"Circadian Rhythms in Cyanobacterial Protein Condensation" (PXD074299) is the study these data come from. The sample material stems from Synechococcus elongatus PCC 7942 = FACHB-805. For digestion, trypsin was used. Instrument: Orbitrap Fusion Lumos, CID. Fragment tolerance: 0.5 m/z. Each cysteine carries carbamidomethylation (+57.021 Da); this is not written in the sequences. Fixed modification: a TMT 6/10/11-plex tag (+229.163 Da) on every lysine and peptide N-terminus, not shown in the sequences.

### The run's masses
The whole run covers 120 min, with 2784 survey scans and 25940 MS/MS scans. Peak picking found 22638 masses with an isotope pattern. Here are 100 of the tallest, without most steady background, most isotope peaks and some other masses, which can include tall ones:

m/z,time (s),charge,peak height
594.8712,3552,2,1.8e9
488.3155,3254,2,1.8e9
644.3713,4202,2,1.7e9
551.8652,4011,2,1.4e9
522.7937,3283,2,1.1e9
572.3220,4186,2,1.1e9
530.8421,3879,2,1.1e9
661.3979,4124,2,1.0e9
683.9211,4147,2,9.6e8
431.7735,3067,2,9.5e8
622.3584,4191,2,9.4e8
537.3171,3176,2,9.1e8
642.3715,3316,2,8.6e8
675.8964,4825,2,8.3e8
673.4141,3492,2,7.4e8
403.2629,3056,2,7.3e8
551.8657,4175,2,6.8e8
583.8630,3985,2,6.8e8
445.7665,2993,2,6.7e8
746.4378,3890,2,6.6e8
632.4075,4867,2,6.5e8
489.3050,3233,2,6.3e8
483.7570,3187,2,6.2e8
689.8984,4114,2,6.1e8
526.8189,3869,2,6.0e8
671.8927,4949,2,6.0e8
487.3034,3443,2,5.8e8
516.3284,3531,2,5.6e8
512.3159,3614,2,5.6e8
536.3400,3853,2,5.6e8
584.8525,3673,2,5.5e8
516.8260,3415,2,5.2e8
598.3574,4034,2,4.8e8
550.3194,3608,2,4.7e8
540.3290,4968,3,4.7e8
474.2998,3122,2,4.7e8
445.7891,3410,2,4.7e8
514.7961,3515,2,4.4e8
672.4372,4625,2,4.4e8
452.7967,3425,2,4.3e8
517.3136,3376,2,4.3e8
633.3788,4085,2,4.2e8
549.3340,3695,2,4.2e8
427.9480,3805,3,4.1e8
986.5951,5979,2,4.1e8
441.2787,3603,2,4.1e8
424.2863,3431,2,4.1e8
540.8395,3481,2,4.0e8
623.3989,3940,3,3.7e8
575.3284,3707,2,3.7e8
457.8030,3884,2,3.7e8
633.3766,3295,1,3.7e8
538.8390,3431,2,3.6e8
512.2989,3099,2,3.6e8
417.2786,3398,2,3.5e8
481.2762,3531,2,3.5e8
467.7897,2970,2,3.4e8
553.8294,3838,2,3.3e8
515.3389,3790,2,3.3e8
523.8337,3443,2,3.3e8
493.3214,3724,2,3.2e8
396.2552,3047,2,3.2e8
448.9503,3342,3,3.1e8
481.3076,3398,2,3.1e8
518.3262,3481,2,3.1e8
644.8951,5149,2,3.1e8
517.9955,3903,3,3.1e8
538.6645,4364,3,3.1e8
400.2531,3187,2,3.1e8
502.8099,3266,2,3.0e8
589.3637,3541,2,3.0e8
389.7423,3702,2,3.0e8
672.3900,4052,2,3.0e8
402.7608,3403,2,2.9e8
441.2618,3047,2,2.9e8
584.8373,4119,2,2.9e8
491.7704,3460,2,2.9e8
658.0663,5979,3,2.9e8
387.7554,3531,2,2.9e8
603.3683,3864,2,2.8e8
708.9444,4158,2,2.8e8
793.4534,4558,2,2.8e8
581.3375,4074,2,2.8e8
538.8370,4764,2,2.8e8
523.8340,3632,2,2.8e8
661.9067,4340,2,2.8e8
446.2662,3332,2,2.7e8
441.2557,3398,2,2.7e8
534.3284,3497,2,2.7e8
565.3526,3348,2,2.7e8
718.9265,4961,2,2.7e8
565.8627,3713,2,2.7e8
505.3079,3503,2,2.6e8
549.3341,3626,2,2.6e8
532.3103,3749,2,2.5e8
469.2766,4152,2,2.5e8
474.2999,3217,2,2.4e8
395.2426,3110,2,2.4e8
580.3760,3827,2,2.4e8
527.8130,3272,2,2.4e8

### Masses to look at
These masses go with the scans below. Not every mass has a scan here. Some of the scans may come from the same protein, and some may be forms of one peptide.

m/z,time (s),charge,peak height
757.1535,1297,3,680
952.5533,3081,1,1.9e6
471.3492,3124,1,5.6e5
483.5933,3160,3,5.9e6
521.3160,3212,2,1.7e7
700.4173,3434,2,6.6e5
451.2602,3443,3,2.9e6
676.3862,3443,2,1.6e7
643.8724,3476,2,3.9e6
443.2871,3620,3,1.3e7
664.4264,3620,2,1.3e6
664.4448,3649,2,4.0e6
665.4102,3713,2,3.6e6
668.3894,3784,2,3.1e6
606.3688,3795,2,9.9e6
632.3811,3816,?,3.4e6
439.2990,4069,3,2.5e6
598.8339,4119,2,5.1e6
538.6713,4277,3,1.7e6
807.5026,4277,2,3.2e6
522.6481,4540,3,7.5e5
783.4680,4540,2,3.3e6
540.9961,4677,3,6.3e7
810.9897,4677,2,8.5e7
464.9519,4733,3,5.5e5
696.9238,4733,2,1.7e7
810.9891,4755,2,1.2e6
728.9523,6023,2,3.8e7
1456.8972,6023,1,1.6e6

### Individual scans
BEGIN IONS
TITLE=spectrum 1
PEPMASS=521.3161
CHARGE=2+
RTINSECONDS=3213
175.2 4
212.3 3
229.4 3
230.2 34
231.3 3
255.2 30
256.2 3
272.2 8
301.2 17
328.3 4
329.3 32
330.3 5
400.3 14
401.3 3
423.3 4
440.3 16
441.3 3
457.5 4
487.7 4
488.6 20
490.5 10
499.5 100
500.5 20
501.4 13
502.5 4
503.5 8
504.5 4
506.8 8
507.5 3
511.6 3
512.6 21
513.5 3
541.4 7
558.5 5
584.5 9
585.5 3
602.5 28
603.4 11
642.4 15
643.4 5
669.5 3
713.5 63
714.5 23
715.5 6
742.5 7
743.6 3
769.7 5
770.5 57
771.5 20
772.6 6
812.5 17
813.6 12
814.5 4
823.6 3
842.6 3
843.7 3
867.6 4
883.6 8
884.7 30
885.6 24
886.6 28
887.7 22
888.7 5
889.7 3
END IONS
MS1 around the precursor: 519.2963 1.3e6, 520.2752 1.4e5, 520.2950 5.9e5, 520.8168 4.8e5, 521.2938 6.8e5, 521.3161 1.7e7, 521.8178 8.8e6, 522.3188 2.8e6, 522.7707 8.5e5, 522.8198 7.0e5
Best candidate: VATTPAPR
Estimated confidence: 0.99
From: Flavoprotein (Synpcc7942_1809, Q31M80)
What each peak is: 175.2 y1 | 272.2 y2 | 440.3 y4 | 541.4 y5 | 642.4 y6 | 713.5 y7 | 329.3 b1 | 400.3 b2 | 501.4 b3 | 602.5 b4 | 770.5 b6 | 867.6 b7 | 255.2 y2-NH3 | 423.3 y4-NH3 | 584.5 b4-H2O | 301.2 a1 | 512.6 precursor-H2O++ | 401.3 b2 iso1 | 441.3 y4 iso1 | 502.5 b3 iso1 | 585.5 b4-H2O iso1 | 603.4 b4 iso1 | 643.4 y6 iso1 | 714.5 y7 iso1 | 771.5 b6 iso1

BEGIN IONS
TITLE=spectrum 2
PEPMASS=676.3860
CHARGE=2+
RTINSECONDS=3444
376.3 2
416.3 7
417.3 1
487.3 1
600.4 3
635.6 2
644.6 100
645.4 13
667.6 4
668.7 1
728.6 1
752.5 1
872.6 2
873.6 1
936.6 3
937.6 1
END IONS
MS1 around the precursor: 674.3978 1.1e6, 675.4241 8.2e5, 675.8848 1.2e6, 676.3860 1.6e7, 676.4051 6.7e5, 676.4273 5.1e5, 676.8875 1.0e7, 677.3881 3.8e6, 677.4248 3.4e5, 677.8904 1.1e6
Best candidate: ADAIQTM(ox)K
Estimated confidence: 0.90
From: Flavoprotein (Synpcc7942_1809, Q31M80)
What each peak is: 936.6 y6 | 416.3 b2 | 487.3 b3 | 600.4 b4 | 728.6 b5 | 667.6 precursor-H2O++ | 417.3 b2 iso1 | 937.6 y6 iso1

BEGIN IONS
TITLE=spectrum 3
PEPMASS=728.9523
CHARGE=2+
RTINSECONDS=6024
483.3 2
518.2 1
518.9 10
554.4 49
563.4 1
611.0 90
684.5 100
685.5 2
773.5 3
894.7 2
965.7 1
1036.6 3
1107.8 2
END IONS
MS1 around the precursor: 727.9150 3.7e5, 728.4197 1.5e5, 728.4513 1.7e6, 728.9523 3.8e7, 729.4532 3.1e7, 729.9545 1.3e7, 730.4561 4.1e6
Best candidate: EVLLPIAAALFA
Estimated confidence: 0.90
From: NAD(P)H-quinone oxidoreductase subunit J (ndhJ, Q31P07)
What each peak is: 563.4 y6 | 773.5 y8 | 684.5 b4 | 894.7 b6 | 965.7 b7 | 1036.6 b8 | 518.9 b8++ | 1107.8 b9 | 685.5 b4 iso1

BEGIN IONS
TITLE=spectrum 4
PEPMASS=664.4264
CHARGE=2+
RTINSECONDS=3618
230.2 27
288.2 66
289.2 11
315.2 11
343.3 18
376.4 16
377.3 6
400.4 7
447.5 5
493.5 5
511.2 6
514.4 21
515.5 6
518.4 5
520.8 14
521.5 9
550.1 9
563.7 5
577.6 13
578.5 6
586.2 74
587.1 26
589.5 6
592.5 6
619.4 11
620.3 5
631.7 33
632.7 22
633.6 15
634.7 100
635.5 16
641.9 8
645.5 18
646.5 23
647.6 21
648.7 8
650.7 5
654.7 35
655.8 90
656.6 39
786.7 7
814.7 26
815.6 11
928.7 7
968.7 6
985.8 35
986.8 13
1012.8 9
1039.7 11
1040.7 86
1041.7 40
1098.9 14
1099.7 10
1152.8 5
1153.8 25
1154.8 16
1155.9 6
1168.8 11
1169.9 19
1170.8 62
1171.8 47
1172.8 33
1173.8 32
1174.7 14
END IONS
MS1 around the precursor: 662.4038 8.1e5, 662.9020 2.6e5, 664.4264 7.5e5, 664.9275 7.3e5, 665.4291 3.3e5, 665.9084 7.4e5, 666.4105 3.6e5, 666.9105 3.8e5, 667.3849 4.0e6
Best candidate: LGGKPELR
Estimated confidence: 0.95
From: Ribose-5-phosphate isomerase A (rpiA, Q5N3J1)
What each peak is: 288.2 y2 | 514.4 y4 | 928.7 y6 | 985.8 y7 | 493.5 y7++ | 343.3 b1 | 400.4 b2 | 814.7 b4 | 1040.7 b6 | 1153.8 b7 | 577.6 b7++ | 968.7 y7-NH3 | 315.2 a1 | 786.7 a4 | 655.8 precursor-H2O++ | 515.5 y4 iso1 | 815.6 b4 iso1 | 986.8 y7 iso1 | 1041.7 b6 iso1 | 1154.8 b7 iso1

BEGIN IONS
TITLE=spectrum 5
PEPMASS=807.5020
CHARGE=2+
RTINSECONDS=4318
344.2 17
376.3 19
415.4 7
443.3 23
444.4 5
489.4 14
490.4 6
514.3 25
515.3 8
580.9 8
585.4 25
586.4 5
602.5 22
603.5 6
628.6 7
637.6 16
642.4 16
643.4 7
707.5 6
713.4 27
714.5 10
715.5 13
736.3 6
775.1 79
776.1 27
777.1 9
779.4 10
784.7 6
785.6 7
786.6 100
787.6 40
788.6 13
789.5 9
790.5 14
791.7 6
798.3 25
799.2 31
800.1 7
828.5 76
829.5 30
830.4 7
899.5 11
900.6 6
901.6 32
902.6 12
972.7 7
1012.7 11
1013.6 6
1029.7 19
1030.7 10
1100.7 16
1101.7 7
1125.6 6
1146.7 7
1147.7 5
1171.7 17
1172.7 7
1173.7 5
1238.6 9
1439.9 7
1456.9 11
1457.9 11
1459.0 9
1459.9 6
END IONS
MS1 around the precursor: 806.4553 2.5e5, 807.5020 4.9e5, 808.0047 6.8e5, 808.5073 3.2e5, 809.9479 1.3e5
Best candidate: NVAAGAN(deam)AILLK
Estimated confidence: 0.99
From: Chaperonin GroEL (groEL, P22879)
What each peak is: 376.3 y1 | 489.4 y2 | 602.5 y3 | 715.5 y4 | 786.6 y5 | 901.6 y6 | 972.7 y7 | 1029.7 y8 | 1100.7 y9 | 1171.7 y10 | 344.2 b1 | 443.3 b2 | 514.3 b3 | 585.4 b4 | 642.4 b5 | 713.4 b6 | 828.5 b7 | 899.5 b8 | 1125.6 b10 | 1238.6 b11 | 415.4 a2 | 1012.7 b9 or y8-NH3 | 444.4 b2 iso1 | 490.4 y2 iso1 | 515.3 b3 iso1 | 603.5 y3 iso1 | 643.4 b5 iso1 | 714.5 b6 iso1 | 787.6 y5 iso1 | 829.5 b7 iso1 | 900.6 b8 iso1 | 902.6 y6 iso1 | 1030.7 y8 iso1 | 1101.7 y9 iso1 | 1172.7 y10 iso1

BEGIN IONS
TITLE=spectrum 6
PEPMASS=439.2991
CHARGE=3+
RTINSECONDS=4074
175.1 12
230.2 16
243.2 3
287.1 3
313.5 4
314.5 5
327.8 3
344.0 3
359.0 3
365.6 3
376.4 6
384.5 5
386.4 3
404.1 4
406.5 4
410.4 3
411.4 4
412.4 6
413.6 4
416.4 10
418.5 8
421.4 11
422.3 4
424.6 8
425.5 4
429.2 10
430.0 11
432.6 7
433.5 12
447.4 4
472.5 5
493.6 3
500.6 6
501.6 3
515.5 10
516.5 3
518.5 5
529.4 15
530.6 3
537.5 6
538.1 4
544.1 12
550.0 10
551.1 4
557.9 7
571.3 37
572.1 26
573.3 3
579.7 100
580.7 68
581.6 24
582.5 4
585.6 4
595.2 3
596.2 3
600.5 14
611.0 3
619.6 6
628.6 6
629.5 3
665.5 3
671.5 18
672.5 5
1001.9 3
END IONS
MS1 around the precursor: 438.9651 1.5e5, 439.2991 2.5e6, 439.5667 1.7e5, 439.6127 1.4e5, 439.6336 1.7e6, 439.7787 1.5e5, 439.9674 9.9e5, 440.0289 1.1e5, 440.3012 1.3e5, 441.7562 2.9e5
Best candidate: SVLAALKR
Estimated confidence: 0.98
From: Flavoprotein (Synpcc7942_1809, Q31M80)
What each peak is: 175.1 y1 | 359.0 y4++ | 500.6 y7++ | 416.4 b2 | 529.4 b3 | 600.5 b4 | 671.5 b5 | 571.3 b7++ | 515.5 y2-NH3 | 433.5 precursor-H2O+++ | 516.5 y2-NH3 iso1 | 530.6 b3 iso1 | 672.5 b5 iso1

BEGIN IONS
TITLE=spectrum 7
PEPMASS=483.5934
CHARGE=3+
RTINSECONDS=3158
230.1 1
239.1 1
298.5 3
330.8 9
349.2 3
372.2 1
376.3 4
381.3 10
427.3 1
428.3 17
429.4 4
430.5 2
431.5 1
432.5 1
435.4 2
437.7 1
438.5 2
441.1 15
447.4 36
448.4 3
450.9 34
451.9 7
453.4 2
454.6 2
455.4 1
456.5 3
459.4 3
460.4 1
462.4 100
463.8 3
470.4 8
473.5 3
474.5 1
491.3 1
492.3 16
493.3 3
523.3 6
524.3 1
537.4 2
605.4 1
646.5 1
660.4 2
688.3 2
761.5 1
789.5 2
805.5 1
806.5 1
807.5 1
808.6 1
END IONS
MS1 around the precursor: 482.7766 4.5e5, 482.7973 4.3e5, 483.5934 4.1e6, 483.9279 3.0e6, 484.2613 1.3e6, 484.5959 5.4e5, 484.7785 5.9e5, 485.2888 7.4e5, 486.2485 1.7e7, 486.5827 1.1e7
Best candidate: M(ox)DPVTHM(ox)K
Estimated confidence: 0.99
From: Ribose-5-phosphate isomerase A (rpiA, Q5N3J1)
What each peak is: 376.3 y1 | 523.3 y2 | 330.8 y3++ | 381.3 y4++ | 492.3 b2 | 688.3 b4 | 789.5 b5 | 463.8 b6++ | 470.4 y6-H2O++ | 349.2 a1 | 493.3 b2 iso1 | 524.3 y2 iso1

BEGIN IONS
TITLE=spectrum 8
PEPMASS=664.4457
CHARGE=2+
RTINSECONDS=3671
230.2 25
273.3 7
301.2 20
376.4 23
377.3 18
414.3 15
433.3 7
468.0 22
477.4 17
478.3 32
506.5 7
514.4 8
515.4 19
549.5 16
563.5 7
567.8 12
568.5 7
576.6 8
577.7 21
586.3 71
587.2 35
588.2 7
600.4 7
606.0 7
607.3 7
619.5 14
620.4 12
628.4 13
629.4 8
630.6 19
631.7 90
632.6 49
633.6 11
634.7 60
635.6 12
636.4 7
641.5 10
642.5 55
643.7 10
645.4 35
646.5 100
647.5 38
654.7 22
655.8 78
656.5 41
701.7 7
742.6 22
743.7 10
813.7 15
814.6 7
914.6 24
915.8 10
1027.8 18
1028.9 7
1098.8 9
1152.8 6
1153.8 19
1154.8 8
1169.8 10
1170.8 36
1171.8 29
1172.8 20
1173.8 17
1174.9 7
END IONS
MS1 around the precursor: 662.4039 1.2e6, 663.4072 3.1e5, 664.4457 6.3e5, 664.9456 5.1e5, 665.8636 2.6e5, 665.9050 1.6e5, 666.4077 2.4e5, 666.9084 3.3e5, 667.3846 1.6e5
Best candidate: ALTAPLKR
Estimated confidence: 0.99
From: Chaperonin GroEL (groEL, P22879)
What each peak is: 645.4 y3 | 742.6 y4 | 914.6 y6 | 1027.8 y7 | 301.2 b1 | 414.3 b2 | 515.4 b3 | 586.3 b4 | 1153.8 b7 | 628.4 y3-NH3 | 273.3 a1 | 655.8 precursor-H2O++ | 587.2 b4 iso1 | 743.7 y4 iso1 | 915.8 y6 iso1 | 1028.9 y7 iso1 | 1154.8 b7 iso1

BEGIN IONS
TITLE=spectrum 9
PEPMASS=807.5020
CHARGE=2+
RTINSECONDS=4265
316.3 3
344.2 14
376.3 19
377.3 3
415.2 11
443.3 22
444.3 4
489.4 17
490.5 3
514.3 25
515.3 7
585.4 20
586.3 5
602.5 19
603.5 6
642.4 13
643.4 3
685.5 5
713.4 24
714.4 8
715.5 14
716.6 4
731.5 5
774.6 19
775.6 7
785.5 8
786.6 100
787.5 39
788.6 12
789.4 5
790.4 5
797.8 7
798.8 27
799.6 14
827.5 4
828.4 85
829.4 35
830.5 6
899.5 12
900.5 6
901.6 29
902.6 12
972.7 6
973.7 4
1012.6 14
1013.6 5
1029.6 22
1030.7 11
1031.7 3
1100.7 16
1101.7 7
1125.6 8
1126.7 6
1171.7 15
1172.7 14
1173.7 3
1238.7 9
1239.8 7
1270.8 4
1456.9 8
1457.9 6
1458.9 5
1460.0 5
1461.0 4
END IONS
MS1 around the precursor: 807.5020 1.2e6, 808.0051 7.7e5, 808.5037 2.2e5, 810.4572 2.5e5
The same precursor as scan 5. Shared peaks include scan 5's y3, y4, y5, y6, y7, y8, y9 and y10.
Best candidate: NVAAGAN(deam)AILLK
Estimated confidence: 0.99
From: Chaperonin GroEL (groEL, P22879)
What each peak is: 376.3 y1 | 489.4 y2 | 602.5 y3 | 715.5 y4 | 786.6 y5 | 901.6 y6 | 972.7 y7 | 1029.6 y8 | 1100.7 y9 | 1171.7 y10 | 1270.8 y11 | 344.2 b1 | 443.3 b2 | 514.3 b3 | 585.4 b4 | 642.4 b5 | 713.4 b6 | 828.4 b7 | 899.5 b8 | 1012.6 b9 | 1125.6 b10 | 1238.7 b11 | 316.3 a1 | 415.2 a2 | 685.5 a6 | 798.8 precursor-H2O++ | 377.3 y1 iso1 | 444.3 b2 iso1 | 490.5 y2 iso1 | 586.3 b4 iso1 | 603.5 y3 iso1 | 643.4 b5 iso1 | 714.4 b6 iso1 | 716.6 y4 iso1 | 787.5 y5 iso1 | 829.4 b7 iso1 | 900.5 b8 iso1 | 902.6 y6 iso1 | 973.7 y7 iso1 | 1013.6 b9 iso1 | 1030.7 y8 iso1 | 1101.7 y9 iso1 | 1126.7 b10 iso1 | 1239.8 b11 iso1

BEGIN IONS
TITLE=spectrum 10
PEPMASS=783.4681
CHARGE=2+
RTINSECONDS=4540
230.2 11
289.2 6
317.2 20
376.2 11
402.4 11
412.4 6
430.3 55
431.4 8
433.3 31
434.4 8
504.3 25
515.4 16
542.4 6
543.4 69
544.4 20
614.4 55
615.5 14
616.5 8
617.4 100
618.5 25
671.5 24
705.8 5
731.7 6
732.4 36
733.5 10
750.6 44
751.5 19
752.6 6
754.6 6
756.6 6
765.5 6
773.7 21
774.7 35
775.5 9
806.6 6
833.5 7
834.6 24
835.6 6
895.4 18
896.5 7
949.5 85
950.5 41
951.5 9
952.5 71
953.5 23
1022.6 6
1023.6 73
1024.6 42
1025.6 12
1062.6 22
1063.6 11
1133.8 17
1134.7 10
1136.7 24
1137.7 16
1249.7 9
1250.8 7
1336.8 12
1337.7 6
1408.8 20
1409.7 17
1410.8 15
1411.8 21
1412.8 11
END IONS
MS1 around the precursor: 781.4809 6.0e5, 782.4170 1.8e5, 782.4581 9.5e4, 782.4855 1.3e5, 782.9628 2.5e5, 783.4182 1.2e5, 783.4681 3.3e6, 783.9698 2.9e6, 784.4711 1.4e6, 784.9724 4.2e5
Best candidate: SLIAGYDLAGK
Estimated confidence: 0.99
From: Allophycocyanin, beta subunit (apcF, O50209)
What each peak is: 376.2 y1 | 433.3 y2 | 504.3 y3 | 617.4 y4 | 732.4 y5 | 895.4 y6 | 952.5 y7 | 1023.6 y8 | 1136.7 y9 | 1249.7 y10 | 317.2 b1 | 430.3 b2 | 543.4 b3 | 614.4 b4 | 671.5 b5 | 834.6 b6 | 949.5 b7 | 1062.6 b8 | 1133.8 b9 | 412.4 b2-H2O | 289.2 a1 | 402.4 a2 | 515.4 a3 | 806.6 a6 | 774.7 precursor-H2O++ | 431.4 b2 iso1 | 434.4 y2 iso1 | 544.4 b3 iso1 | 615.5 b4 iso1 | 618.5 y4 iso1 | 733.5 y5 iso1 | 835.6 b6 iso1 | 896.5 y6 iso1 | 950.5 b7 iso1 | 953.5 y7 iso1 | 1024.6 y8 iso1 | 1063.6 b8 iso1 | 1134.7 b9 iso1 | 1137.7 y9 iso1 | 1250.8 y10 iso1

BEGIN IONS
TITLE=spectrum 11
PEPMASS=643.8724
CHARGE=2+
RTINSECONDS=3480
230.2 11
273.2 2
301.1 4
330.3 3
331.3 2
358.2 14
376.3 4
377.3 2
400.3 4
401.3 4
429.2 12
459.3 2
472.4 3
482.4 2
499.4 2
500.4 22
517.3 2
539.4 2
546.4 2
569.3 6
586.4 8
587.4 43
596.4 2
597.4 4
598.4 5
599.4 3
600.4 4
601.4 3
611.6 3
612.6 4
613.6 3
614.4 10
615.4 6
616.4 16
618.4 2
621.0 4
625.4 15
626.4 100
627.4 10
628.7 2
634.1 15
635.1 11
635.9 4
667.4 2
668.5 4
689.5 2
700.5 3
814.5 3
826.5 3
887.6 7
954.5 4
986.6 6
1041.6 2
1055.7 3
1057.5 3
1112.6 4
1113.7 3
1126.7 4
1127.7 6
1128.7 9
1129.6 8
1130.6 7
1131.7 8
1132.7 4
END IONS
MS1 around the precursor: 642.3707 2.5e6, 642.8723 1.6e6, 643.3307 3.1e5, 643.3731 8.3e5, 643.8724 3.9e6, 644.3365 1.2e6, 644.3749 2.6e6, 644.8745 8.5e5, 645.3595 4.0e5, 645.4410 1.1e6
Best candidate: AVSNVNNLAR
Estimated confidence: 0.90
From: Outer membrane efflux protein (Synpcc7942_1761, Q31MC8)
What each peak is: 587.4 y5 | 887.6 y8 | 986.6 y9 | 301.1 b1 | 400.3 b2 | 700.5 b5 | 814.5 b6 | 1041.6 b8 | 1112.6 b9 | 273.2 a1 | 459.3 a3 | 1113.7 b9 iso1

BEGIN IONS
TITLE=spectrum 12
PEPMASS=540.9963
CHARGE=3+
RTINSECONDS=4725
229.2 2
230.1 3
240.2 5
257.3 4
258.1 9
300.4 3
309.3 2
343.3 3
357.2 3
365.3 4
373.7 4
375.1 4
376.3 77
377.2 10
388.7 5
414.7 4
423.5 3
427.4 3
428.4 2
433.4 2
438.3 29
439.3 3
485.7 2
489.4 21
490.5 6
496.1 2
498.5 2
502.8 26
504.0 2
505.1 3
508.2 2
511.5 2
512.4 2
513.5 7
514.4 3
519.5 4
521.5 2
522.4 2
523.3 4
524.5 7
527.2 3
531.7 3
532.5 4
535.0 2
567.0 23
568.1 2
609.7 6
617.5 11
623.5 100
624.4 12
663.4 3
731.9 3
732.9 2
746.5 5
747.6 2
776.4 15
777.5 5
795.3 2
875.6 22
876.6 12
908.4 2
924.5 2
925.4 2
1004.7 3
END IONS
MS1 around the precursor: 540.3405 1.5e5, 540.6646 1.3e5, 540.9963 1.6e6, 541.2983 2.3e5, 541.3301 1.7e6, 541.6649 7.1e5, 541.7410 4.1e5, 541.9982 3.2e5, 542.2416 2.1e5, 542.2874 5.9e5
Best candidate: ATNFLVEQIK
Estimated confidence: 0.99
From: Chaperonin GroEL (groEL, P22879)
What each peak is: 376.3 y1 | 489.4 y2 | 617.5 y3 | 746.5 y4 | 423.5 y5++ | 663.4 b4 | 776.4 b5 | 875.6 b6 | 438.3 b6++ | 1004.7 b7 | 502.8 b7++ | 567.0 b8++ | 623.5 b9++ | 377.2 y1 iso1 | 490.5 y2 iso1 | 747.6 y4 iso1 | 777.5 b5 iso1 | 876.6 b6 iso1

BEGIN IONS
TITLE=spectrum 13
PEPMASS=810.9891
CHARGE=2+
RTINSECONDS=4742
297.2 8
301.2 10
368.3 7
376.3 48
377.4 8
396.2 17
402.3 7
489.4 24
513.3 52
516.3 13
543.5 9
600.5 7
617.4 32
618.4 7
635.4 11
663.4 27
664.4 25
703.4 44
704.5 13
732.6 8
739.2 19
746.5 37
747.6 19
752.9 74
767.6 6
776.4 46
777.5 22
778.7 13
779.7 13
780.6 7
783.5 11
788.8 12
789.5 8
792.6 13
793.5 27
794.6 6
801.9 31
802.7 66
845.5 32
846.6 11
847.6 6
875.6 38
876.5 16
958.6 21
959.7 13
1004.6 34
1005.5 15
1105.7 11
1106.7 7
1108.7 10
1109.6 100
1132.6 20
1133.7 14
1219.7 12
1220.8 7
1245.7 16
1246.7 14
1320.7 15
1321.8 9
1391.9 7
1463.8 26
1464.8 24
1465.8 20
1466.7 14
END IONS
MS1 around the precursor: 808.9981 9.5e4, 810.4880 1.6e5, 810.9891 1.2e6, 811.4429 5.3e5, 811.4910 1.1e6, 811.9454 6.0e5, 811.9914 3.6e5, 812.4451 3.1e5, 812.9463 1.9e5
The same neutral mass as scan 12, at another charge and at about the same time. Shared peaks include that scan's b4, b5, b6, b7, y1, y2, y3 and y4.
Best candidate: ATNFLVEQIK
Estimated confidence: 0.99
From: Chaperonin GroEL (groEL, P22879)
What each peak is: 376.3 y1 | 489.4 y2 | 617.4 y3 | 746.5 y4 | 845.5 y5 | 958.6 y6 | 1105.7 y7 | 1219.7 y8 | 1320.7 y9 | 301.2 b1 | 402.3 b2 | 516.3 b3 | 663.4 b4 | 776.4 b5 | 875.6 b6 | 1004.6 b7 | 1132.6 b8 | 1245.7 b9 | 600.5 y3-NH3 | 635.4 a4 | 801.9 precursor-H2O++ | 377.4 y1 iso1 | 618.4 y3 iso1 | 747.6 y4 iso1 | 777.5 b5 iso1 | 846.6 y5 iso1 | 876.5 b6 iso1 | 959.7 y6 iso1 | 1005.5 b7 iso1 | 1106.7 y7 iso1 | 1133.7 b8 iso1 | 1220.8 y8 iso1 | 1246.7 b9 iso1 | 1321.8 y9 iso1

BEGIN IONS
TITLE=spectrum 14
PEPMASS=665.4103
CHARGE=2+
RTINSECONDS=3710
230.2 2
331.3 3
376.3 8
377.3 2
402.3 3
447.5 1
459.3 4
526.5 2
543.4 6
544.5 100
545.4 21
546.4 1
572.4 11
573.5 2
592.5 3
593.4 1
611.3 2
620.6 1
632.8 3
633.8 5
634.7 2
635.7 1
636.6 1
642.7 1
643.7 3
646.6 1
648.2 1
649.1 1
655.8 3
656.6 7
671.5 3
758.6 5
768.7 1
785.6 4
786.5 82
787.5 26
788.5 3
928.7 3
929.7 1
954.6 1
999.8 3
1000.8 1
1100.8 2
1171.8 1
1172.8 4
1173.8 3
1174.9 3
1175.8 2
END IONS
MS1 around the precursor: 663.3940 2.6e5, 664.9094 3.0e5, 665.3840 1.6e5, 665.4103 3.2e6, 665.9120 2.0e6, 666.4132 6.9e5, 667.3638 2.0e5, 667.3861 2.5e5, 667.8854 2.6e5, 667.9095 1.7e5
Best candidate: TAGIVDPAK
Estimated confidence: 0.99
From: Chaperonin GroEL (groEL, P22879)
What each peak is: 376.3 y1 | 544.5 y3 | 928.7 y7 | 999.8 y8 | 331.3 b1 | 402.3 b2 | 459.3 b3 | 572.4 b4 | 671.5 b5 | 786.5 b6 | 954.6 b8 | 656.6 precursor-H2O++ | 377.3 y1 iso1 | 545.4 y3 iso1 | 573.5 b4 iso1 | 787.5 b6 iso1 | 929.7 y7 iso1 | 1000.8 y8 iso1

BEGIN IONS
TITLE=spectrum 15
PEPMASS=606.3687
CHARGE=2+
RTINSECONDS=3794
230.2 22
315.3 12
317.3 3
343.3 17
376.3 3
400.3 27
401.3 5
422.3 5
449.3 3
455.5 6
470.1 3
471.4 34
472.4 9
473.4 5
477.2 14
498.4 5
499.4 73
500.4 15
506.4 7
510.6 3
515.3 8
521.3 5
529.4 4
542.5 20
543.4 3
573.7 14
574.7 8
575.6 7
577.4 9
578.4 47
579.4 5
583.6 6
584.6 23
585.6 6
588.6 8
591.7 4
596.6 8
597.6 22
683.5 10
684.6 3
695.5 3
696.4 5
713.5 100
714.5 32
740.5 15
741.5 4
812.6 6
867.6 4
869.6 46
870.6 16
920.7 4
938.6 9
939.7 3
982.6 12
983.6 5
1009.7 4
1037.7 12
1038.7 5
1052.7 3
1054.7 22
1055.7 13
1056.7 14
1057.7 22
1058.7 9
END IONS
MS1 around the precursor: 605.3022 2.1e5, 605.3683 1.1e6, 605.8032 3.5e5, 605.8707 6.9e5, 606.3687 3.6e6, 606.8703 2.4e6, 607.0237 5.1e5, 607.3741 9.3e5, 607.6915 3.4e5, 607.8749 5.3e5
Best candidate: LGVPSGPTVR
Estimated confidence: 0.99
From: Allophycocyanin, beta subunit (apcF, O50209)
What each peak is: 472.4 y4 | 529.4 y5 | 713.5 y7 | 812.6 y8 | 869.6 y9 | 343.3 b1 | 400.3 b2 | 499.4 b3 | 596.6 b4 | 683.5 b5 | 740.5 b6 | 938.6 b8 | 1037.7 b9 | 695.5 y7-H2O | 696.4 y7-NH3 | 578.4 b4-H2O | 920.7 b8-H2O | 315.3 a1 | 471.4 a3 | 1009.7 a9 | 597.6 precursor-H2O++ | 401.3 b2 iso1 | 500.4 b3 iso1 | 684.6 b5 iso1 | 714.5 y7 iso1 | 741.5 b6 iso1 | 870.6 y9 iso1 | 939.7 b8 iso1 | 1038.7 b9 iso1

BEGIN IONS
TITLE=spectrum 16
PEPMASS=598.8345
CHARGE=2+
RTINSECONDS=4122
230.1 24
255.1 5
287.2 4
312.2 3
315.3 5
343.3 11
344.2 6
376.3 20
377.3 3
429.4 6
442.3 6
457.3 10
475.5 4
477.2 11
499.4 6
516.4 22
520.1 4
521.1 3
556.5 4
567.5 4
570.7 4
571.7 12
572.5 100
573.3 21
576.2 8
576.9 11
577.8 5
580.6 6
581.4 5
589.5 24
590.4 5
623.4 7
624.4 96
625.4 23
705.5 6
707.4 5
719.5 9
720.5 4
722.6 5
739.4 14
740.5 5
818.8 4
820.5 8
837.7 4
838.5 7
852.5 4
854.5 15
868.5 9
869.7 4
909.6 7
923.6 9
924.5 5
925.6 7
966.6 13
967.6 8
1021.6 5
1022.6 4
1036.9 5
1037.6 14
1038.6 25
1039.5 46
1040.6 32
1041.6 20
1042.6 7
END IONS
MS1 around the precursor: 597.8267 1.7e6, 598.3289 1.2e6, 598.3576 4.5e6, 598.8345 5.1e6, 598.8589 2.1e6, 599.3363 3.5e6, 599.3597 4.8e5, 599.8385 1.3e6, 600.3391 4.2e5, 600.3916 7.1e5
Best candidate: IFNTYGPR
Estimated confidence: 0.90
From: UDP-glucuronate decarboxylase (Synpcc7942_1149, Q31P40)
What each peak is: 707.4 y6 | 854.5 y7 | 343.3 b1 | 705.5 b4 | 868.5 b5 | 925.6 b6 | 255.1 y2-NH3 | 312.2 y3-NH3 | 315.3 a1 | 576.2 y5-NH3 or a3 | 869.7 b5 iso1

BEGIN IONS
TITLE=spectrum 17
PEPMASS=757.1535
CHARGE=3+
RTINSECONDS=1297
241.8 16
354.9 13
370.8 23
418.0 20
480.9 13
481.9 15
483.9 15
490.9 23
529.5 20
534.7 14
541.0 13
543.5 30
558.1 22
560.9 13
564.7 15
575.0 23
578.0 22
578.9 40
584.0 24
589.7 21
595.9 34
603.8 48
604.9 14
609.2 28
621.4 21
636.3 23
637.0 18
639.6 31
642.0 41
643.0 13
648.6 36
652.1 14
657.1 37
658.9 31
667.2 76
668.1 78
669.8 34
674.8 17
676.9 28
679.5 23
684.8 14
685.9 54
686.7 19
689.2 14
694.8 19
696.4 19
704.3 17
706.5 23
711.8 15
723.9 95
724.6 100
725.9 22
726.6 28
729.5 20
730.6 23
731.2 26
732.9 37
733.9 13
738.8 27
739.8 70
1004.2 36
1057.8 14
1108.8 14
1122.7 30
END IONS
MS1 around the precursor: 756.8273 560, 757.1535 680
Best candidate: no peptide assigned

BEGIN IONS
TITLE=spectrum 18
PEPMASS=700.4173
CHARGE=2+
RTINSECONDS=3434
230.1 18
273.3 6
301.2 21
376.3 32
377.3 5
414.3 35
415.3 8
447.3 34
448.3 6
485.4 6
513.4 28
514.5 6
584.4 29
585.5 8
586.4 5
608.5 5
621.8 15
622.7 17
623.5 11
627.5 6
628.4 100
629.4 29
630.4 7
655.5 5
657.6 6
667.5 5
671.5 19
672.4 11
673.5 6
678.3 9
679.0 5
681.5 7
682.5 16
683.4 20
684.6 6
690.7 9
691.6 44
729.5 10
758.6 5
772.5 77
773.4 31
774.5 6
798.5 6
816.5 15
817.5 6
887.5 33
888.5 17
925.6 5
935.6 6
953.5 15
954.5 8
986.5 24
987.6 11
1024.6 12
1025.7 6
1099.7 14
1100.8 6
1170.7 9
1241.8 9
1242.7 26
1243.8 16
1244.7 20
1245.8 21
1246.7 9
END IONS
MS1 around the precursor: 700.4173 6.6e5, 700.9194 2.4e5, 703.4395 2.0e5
Best candidate: ALVDTSHAK
Estimated confidence: 0.99
From: Flavoprotein (Synpcc7942_1809, Q31M80)
What each peak is: 376.3 y1 | 447.3 y2 | 584.4 y3 | 671.5 y4 | 772.5 y5 | 887.5 y6 | 986.5 y7 | 1099.7 y8 | 301.2 b1 | 414.3 b2 | 513.4 b3 | 628.4 b4 | 729.5 b5 | 816.5 b6 | 953.5 b7 | 1024.6 b8 | 798.5 b6-H2O | 935.6 b7-H2O | 273.3 a1 | 485.4 a3 | 925.6 a7 | 691.6 precursor-H2O++ | 377.3 y1 iso1 | 415.3 b2 iso1 | 448.3 y2 iso1 | 514.5 b3 iso1 | 585.5 y3 iso1 | 629.4 b4 iso1 | 773.4 y5 iso1 | 817.5 b6 iso1 | 888.5 y6 iso1 | 954.5 b7 iso1 | 987.6 y7 iso1 | 1025.7 b8 iso1 | 1100.8 y8 iso1

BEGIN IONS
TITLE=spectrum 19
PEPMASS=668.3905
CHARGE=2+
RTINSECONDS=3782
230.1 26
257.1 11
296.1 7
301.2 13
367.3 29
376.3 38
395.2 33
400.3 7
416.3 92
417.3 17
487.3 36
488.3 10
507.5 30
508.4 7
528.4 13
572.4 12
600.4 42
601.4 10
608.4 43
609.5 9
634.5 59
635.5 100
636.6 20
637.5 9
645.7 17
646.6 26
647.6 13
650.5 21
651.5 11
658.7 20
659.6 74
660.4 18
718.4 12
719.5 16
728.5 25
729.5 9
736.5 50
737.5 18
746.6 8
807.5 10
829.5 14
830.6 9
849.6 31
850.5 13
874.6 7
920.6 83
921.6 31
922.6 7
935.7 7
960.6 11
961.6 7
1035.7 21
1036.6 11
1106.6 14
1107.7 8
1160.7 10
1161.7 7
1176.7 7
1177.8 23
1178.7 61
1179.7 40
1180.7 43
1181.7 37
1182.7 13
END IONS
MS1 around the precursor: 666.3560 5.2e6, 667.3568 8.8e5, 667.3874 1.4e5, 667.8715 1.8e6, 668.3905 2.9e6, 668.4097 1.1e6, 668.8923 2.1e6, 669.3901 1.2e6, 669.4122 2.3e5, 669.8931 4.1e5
Compared with scan 2, the neutral mass is about 15.99 Da lighter. Shared peaks include that scan's b2, b3, b4 and b5. Moved by the same mass: scan 2's y6 to 920.6.
Best candidate: ADAIQTMK
Estimated confidence: 0.99
From: Flavoprotein (Synpcc7942_1809, Q31M80)
What each peak is: 376.3 y1 | 507.5 y2 | 608.4 y3 | 736.5 y4 | 849.6 y5 | 920.6 y6 | 1035.7 y7 | 301.2 b1 | 416.3 b2 | 487.3 b3 | 600.4 b4 | 728.5 b5 | 829.5 b6 | 960.6 b7 | 718.4 y4-H2O | 572.4 a4 | 659.6 precursor-H2O++ | 417.3 b2 iso1 | 488.3 b3 iso1 | 508.4 y2 iso1 | 601.4 b4 iso1 | 609.5 y3 iso1 | 729.5 b5 iso1 | 737.5 y4 iso1 | 830.6 b6 iso1 | 850.5 y5 iso1 | 921.6 y6 iso1 | 961.6 b7 iso1 | 1036.6 y7 iso1

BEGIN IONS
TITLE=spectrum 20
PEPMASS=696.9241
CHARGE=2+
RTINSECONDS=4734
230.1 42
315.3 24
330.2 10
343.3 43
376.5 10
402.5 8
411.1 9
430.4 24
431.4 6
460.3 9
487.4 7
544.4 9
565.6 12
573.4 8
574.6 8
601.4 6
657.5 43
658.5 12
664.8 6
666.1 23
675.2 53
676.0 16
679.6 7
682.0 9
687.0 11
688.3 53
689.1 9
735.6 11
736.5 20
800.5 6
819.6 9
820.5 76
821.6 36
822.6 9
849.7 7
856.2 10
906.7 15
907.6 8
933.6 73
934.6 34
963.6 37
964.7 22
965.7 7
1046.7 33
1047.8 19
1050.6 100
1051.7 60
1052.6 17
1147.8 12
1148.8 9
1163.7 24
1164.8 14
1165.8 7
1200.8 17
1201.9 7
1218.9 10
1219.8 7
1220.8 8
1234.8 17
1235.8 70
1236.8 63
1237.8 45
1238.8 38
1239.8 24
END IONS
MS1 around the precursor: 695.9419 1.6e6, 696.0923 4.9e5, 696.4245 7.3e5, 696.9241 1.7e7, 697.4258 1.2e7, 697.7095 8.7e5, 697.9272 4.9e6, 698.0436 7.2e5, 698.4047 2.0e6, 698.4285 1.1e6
Best candidate: LSGGLYIITAR
Estimated confidence: 0.99
From: Flavoprotein (Synpcc7942_1809, Q31M80)
What each peak is: 460.3 y4 | 573.4 y5 | 736.5 y6 | 849.7 y7 | 906.7 y8 | 963.6 y9 | 1050.6 y10 | 343.3 b1 | 430.4 b2 | 487.4 b3 | 544.4 b4 | 657.5 b5 | 820.5 b6 | 933.6 b7 | 1046.7 b8 | 1147.8 b9 | 1218.9 b10 | 330.2 y3-NH3 | 1200.8 b10-H2O | 315.3 a1 | 402.5 a2 | 688.3 precursor-H2O++ | 431.4 b2 iso1 | 658.5 b5 iso1 | 821.6 b6 iso1 | 907.6 y8 iso1 | 934.6 b7 iso1 | 964.7 y9 iso1 | 1047.8 b8 iso1 | 1051.7 y10 iso1 | 1148.8 b9 iso1 | 1201.9 b10-H2O iso1 | 1219.8 b10 iso1

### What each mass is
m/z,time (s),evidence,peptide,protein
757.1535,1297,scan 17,unknown,-
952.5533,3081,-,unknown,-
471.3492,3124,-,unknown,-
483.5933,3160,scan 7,M(ox)DPVTHM(ox)K,rpiA
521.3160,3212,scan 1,VATTPAPR,Flavoprotein (Q31M80)
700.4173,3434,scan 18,ALVDTSHAK,Flavoprotein (Q31M80)
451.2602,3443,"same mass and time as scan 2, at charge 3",ADAIQTM(ox)K,Flavoprotein (Q31M80)
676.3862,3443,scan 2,ADAIQTM(ox)K,Flavoprotein (Q31M80)
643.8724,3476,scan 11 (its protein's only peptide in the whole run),AVSNVNNLAR,Outer membrane efflux protein (Q31MC8) (rests on one peptide)
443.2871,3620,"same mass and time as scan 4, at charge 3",LGGKPELR,rpiA
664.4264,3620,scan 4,LGGKPELR,rpiA
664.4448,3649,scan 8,ALTAPLKR,groEL
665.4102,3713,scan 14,TAGIVDPAK,groEL
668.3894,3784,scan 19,ADAIQTMK,Flavoprotein (Q31M80)
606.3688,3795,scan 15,LGVPSGPTVR,apcF
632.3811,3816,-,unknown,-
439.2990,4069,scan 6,SVLAALKR,Flavoprotein (Q31M80)
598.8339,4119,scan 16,IFNTYGPR,UDP-glucuronate decarboxylase (Q31P40)
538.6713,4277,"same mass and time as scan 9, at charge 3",NVAAGAN(deam)AILLK,groEL
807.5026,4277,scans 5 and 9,NVAAGAN(deam)AILLK,groEL
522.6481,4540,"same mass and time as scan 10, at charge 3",SLIAGYDLAGK,apcF
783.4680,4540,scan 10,SLIAGYDLAGK,apcF
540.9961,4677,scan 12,ATNFLVEQIK,groEL
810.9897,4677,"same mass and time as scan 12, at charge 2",ATNFLVEQIK,groEL
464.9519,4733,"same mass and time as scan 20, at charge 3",LSGGLYIITAR,Flavoprotein (Q31M80)
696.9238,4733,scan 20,LSGGLYIITAR,Flavoprotein (Q31M80)
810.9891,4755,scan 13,ATNFLVEQIK,groEL
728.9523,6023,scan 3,EVLLPIAAALFA,ndhJ
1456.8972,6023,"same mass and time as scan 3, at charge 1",EVLLPIAAALFA,ndhJ

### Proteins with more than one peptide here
- Scans 1, 2, 6, 18, 19 and 20: 5 peptides of Flavoprotein (Synpcc7942_1809, Q31M80). These scans cover residues 2-9, 57-65, 213-220, 405-412 and 425-435 of its 571 residues.
- Scans 4 and 7: 2 peptides of Ribose-5-phosphate isomerase A (rpiA, Q5N3J1). These scans cover residues 1-8 and 156-163 of its 232 residues.
- Scans 5, 8, 9, 12, 13 and 14: 4 peptides of Chaperonin GroEL (groEL, P22879). These scans cover residues 105-116, 122-131, 446-453 and 490-498 of its 544 residues.
- Scans 10 and 15: 2 peptides of Allophycocyanin, beta subunit (apcF, O50209). These scans cover residues 7-17 and 120-129 of its 169 residues.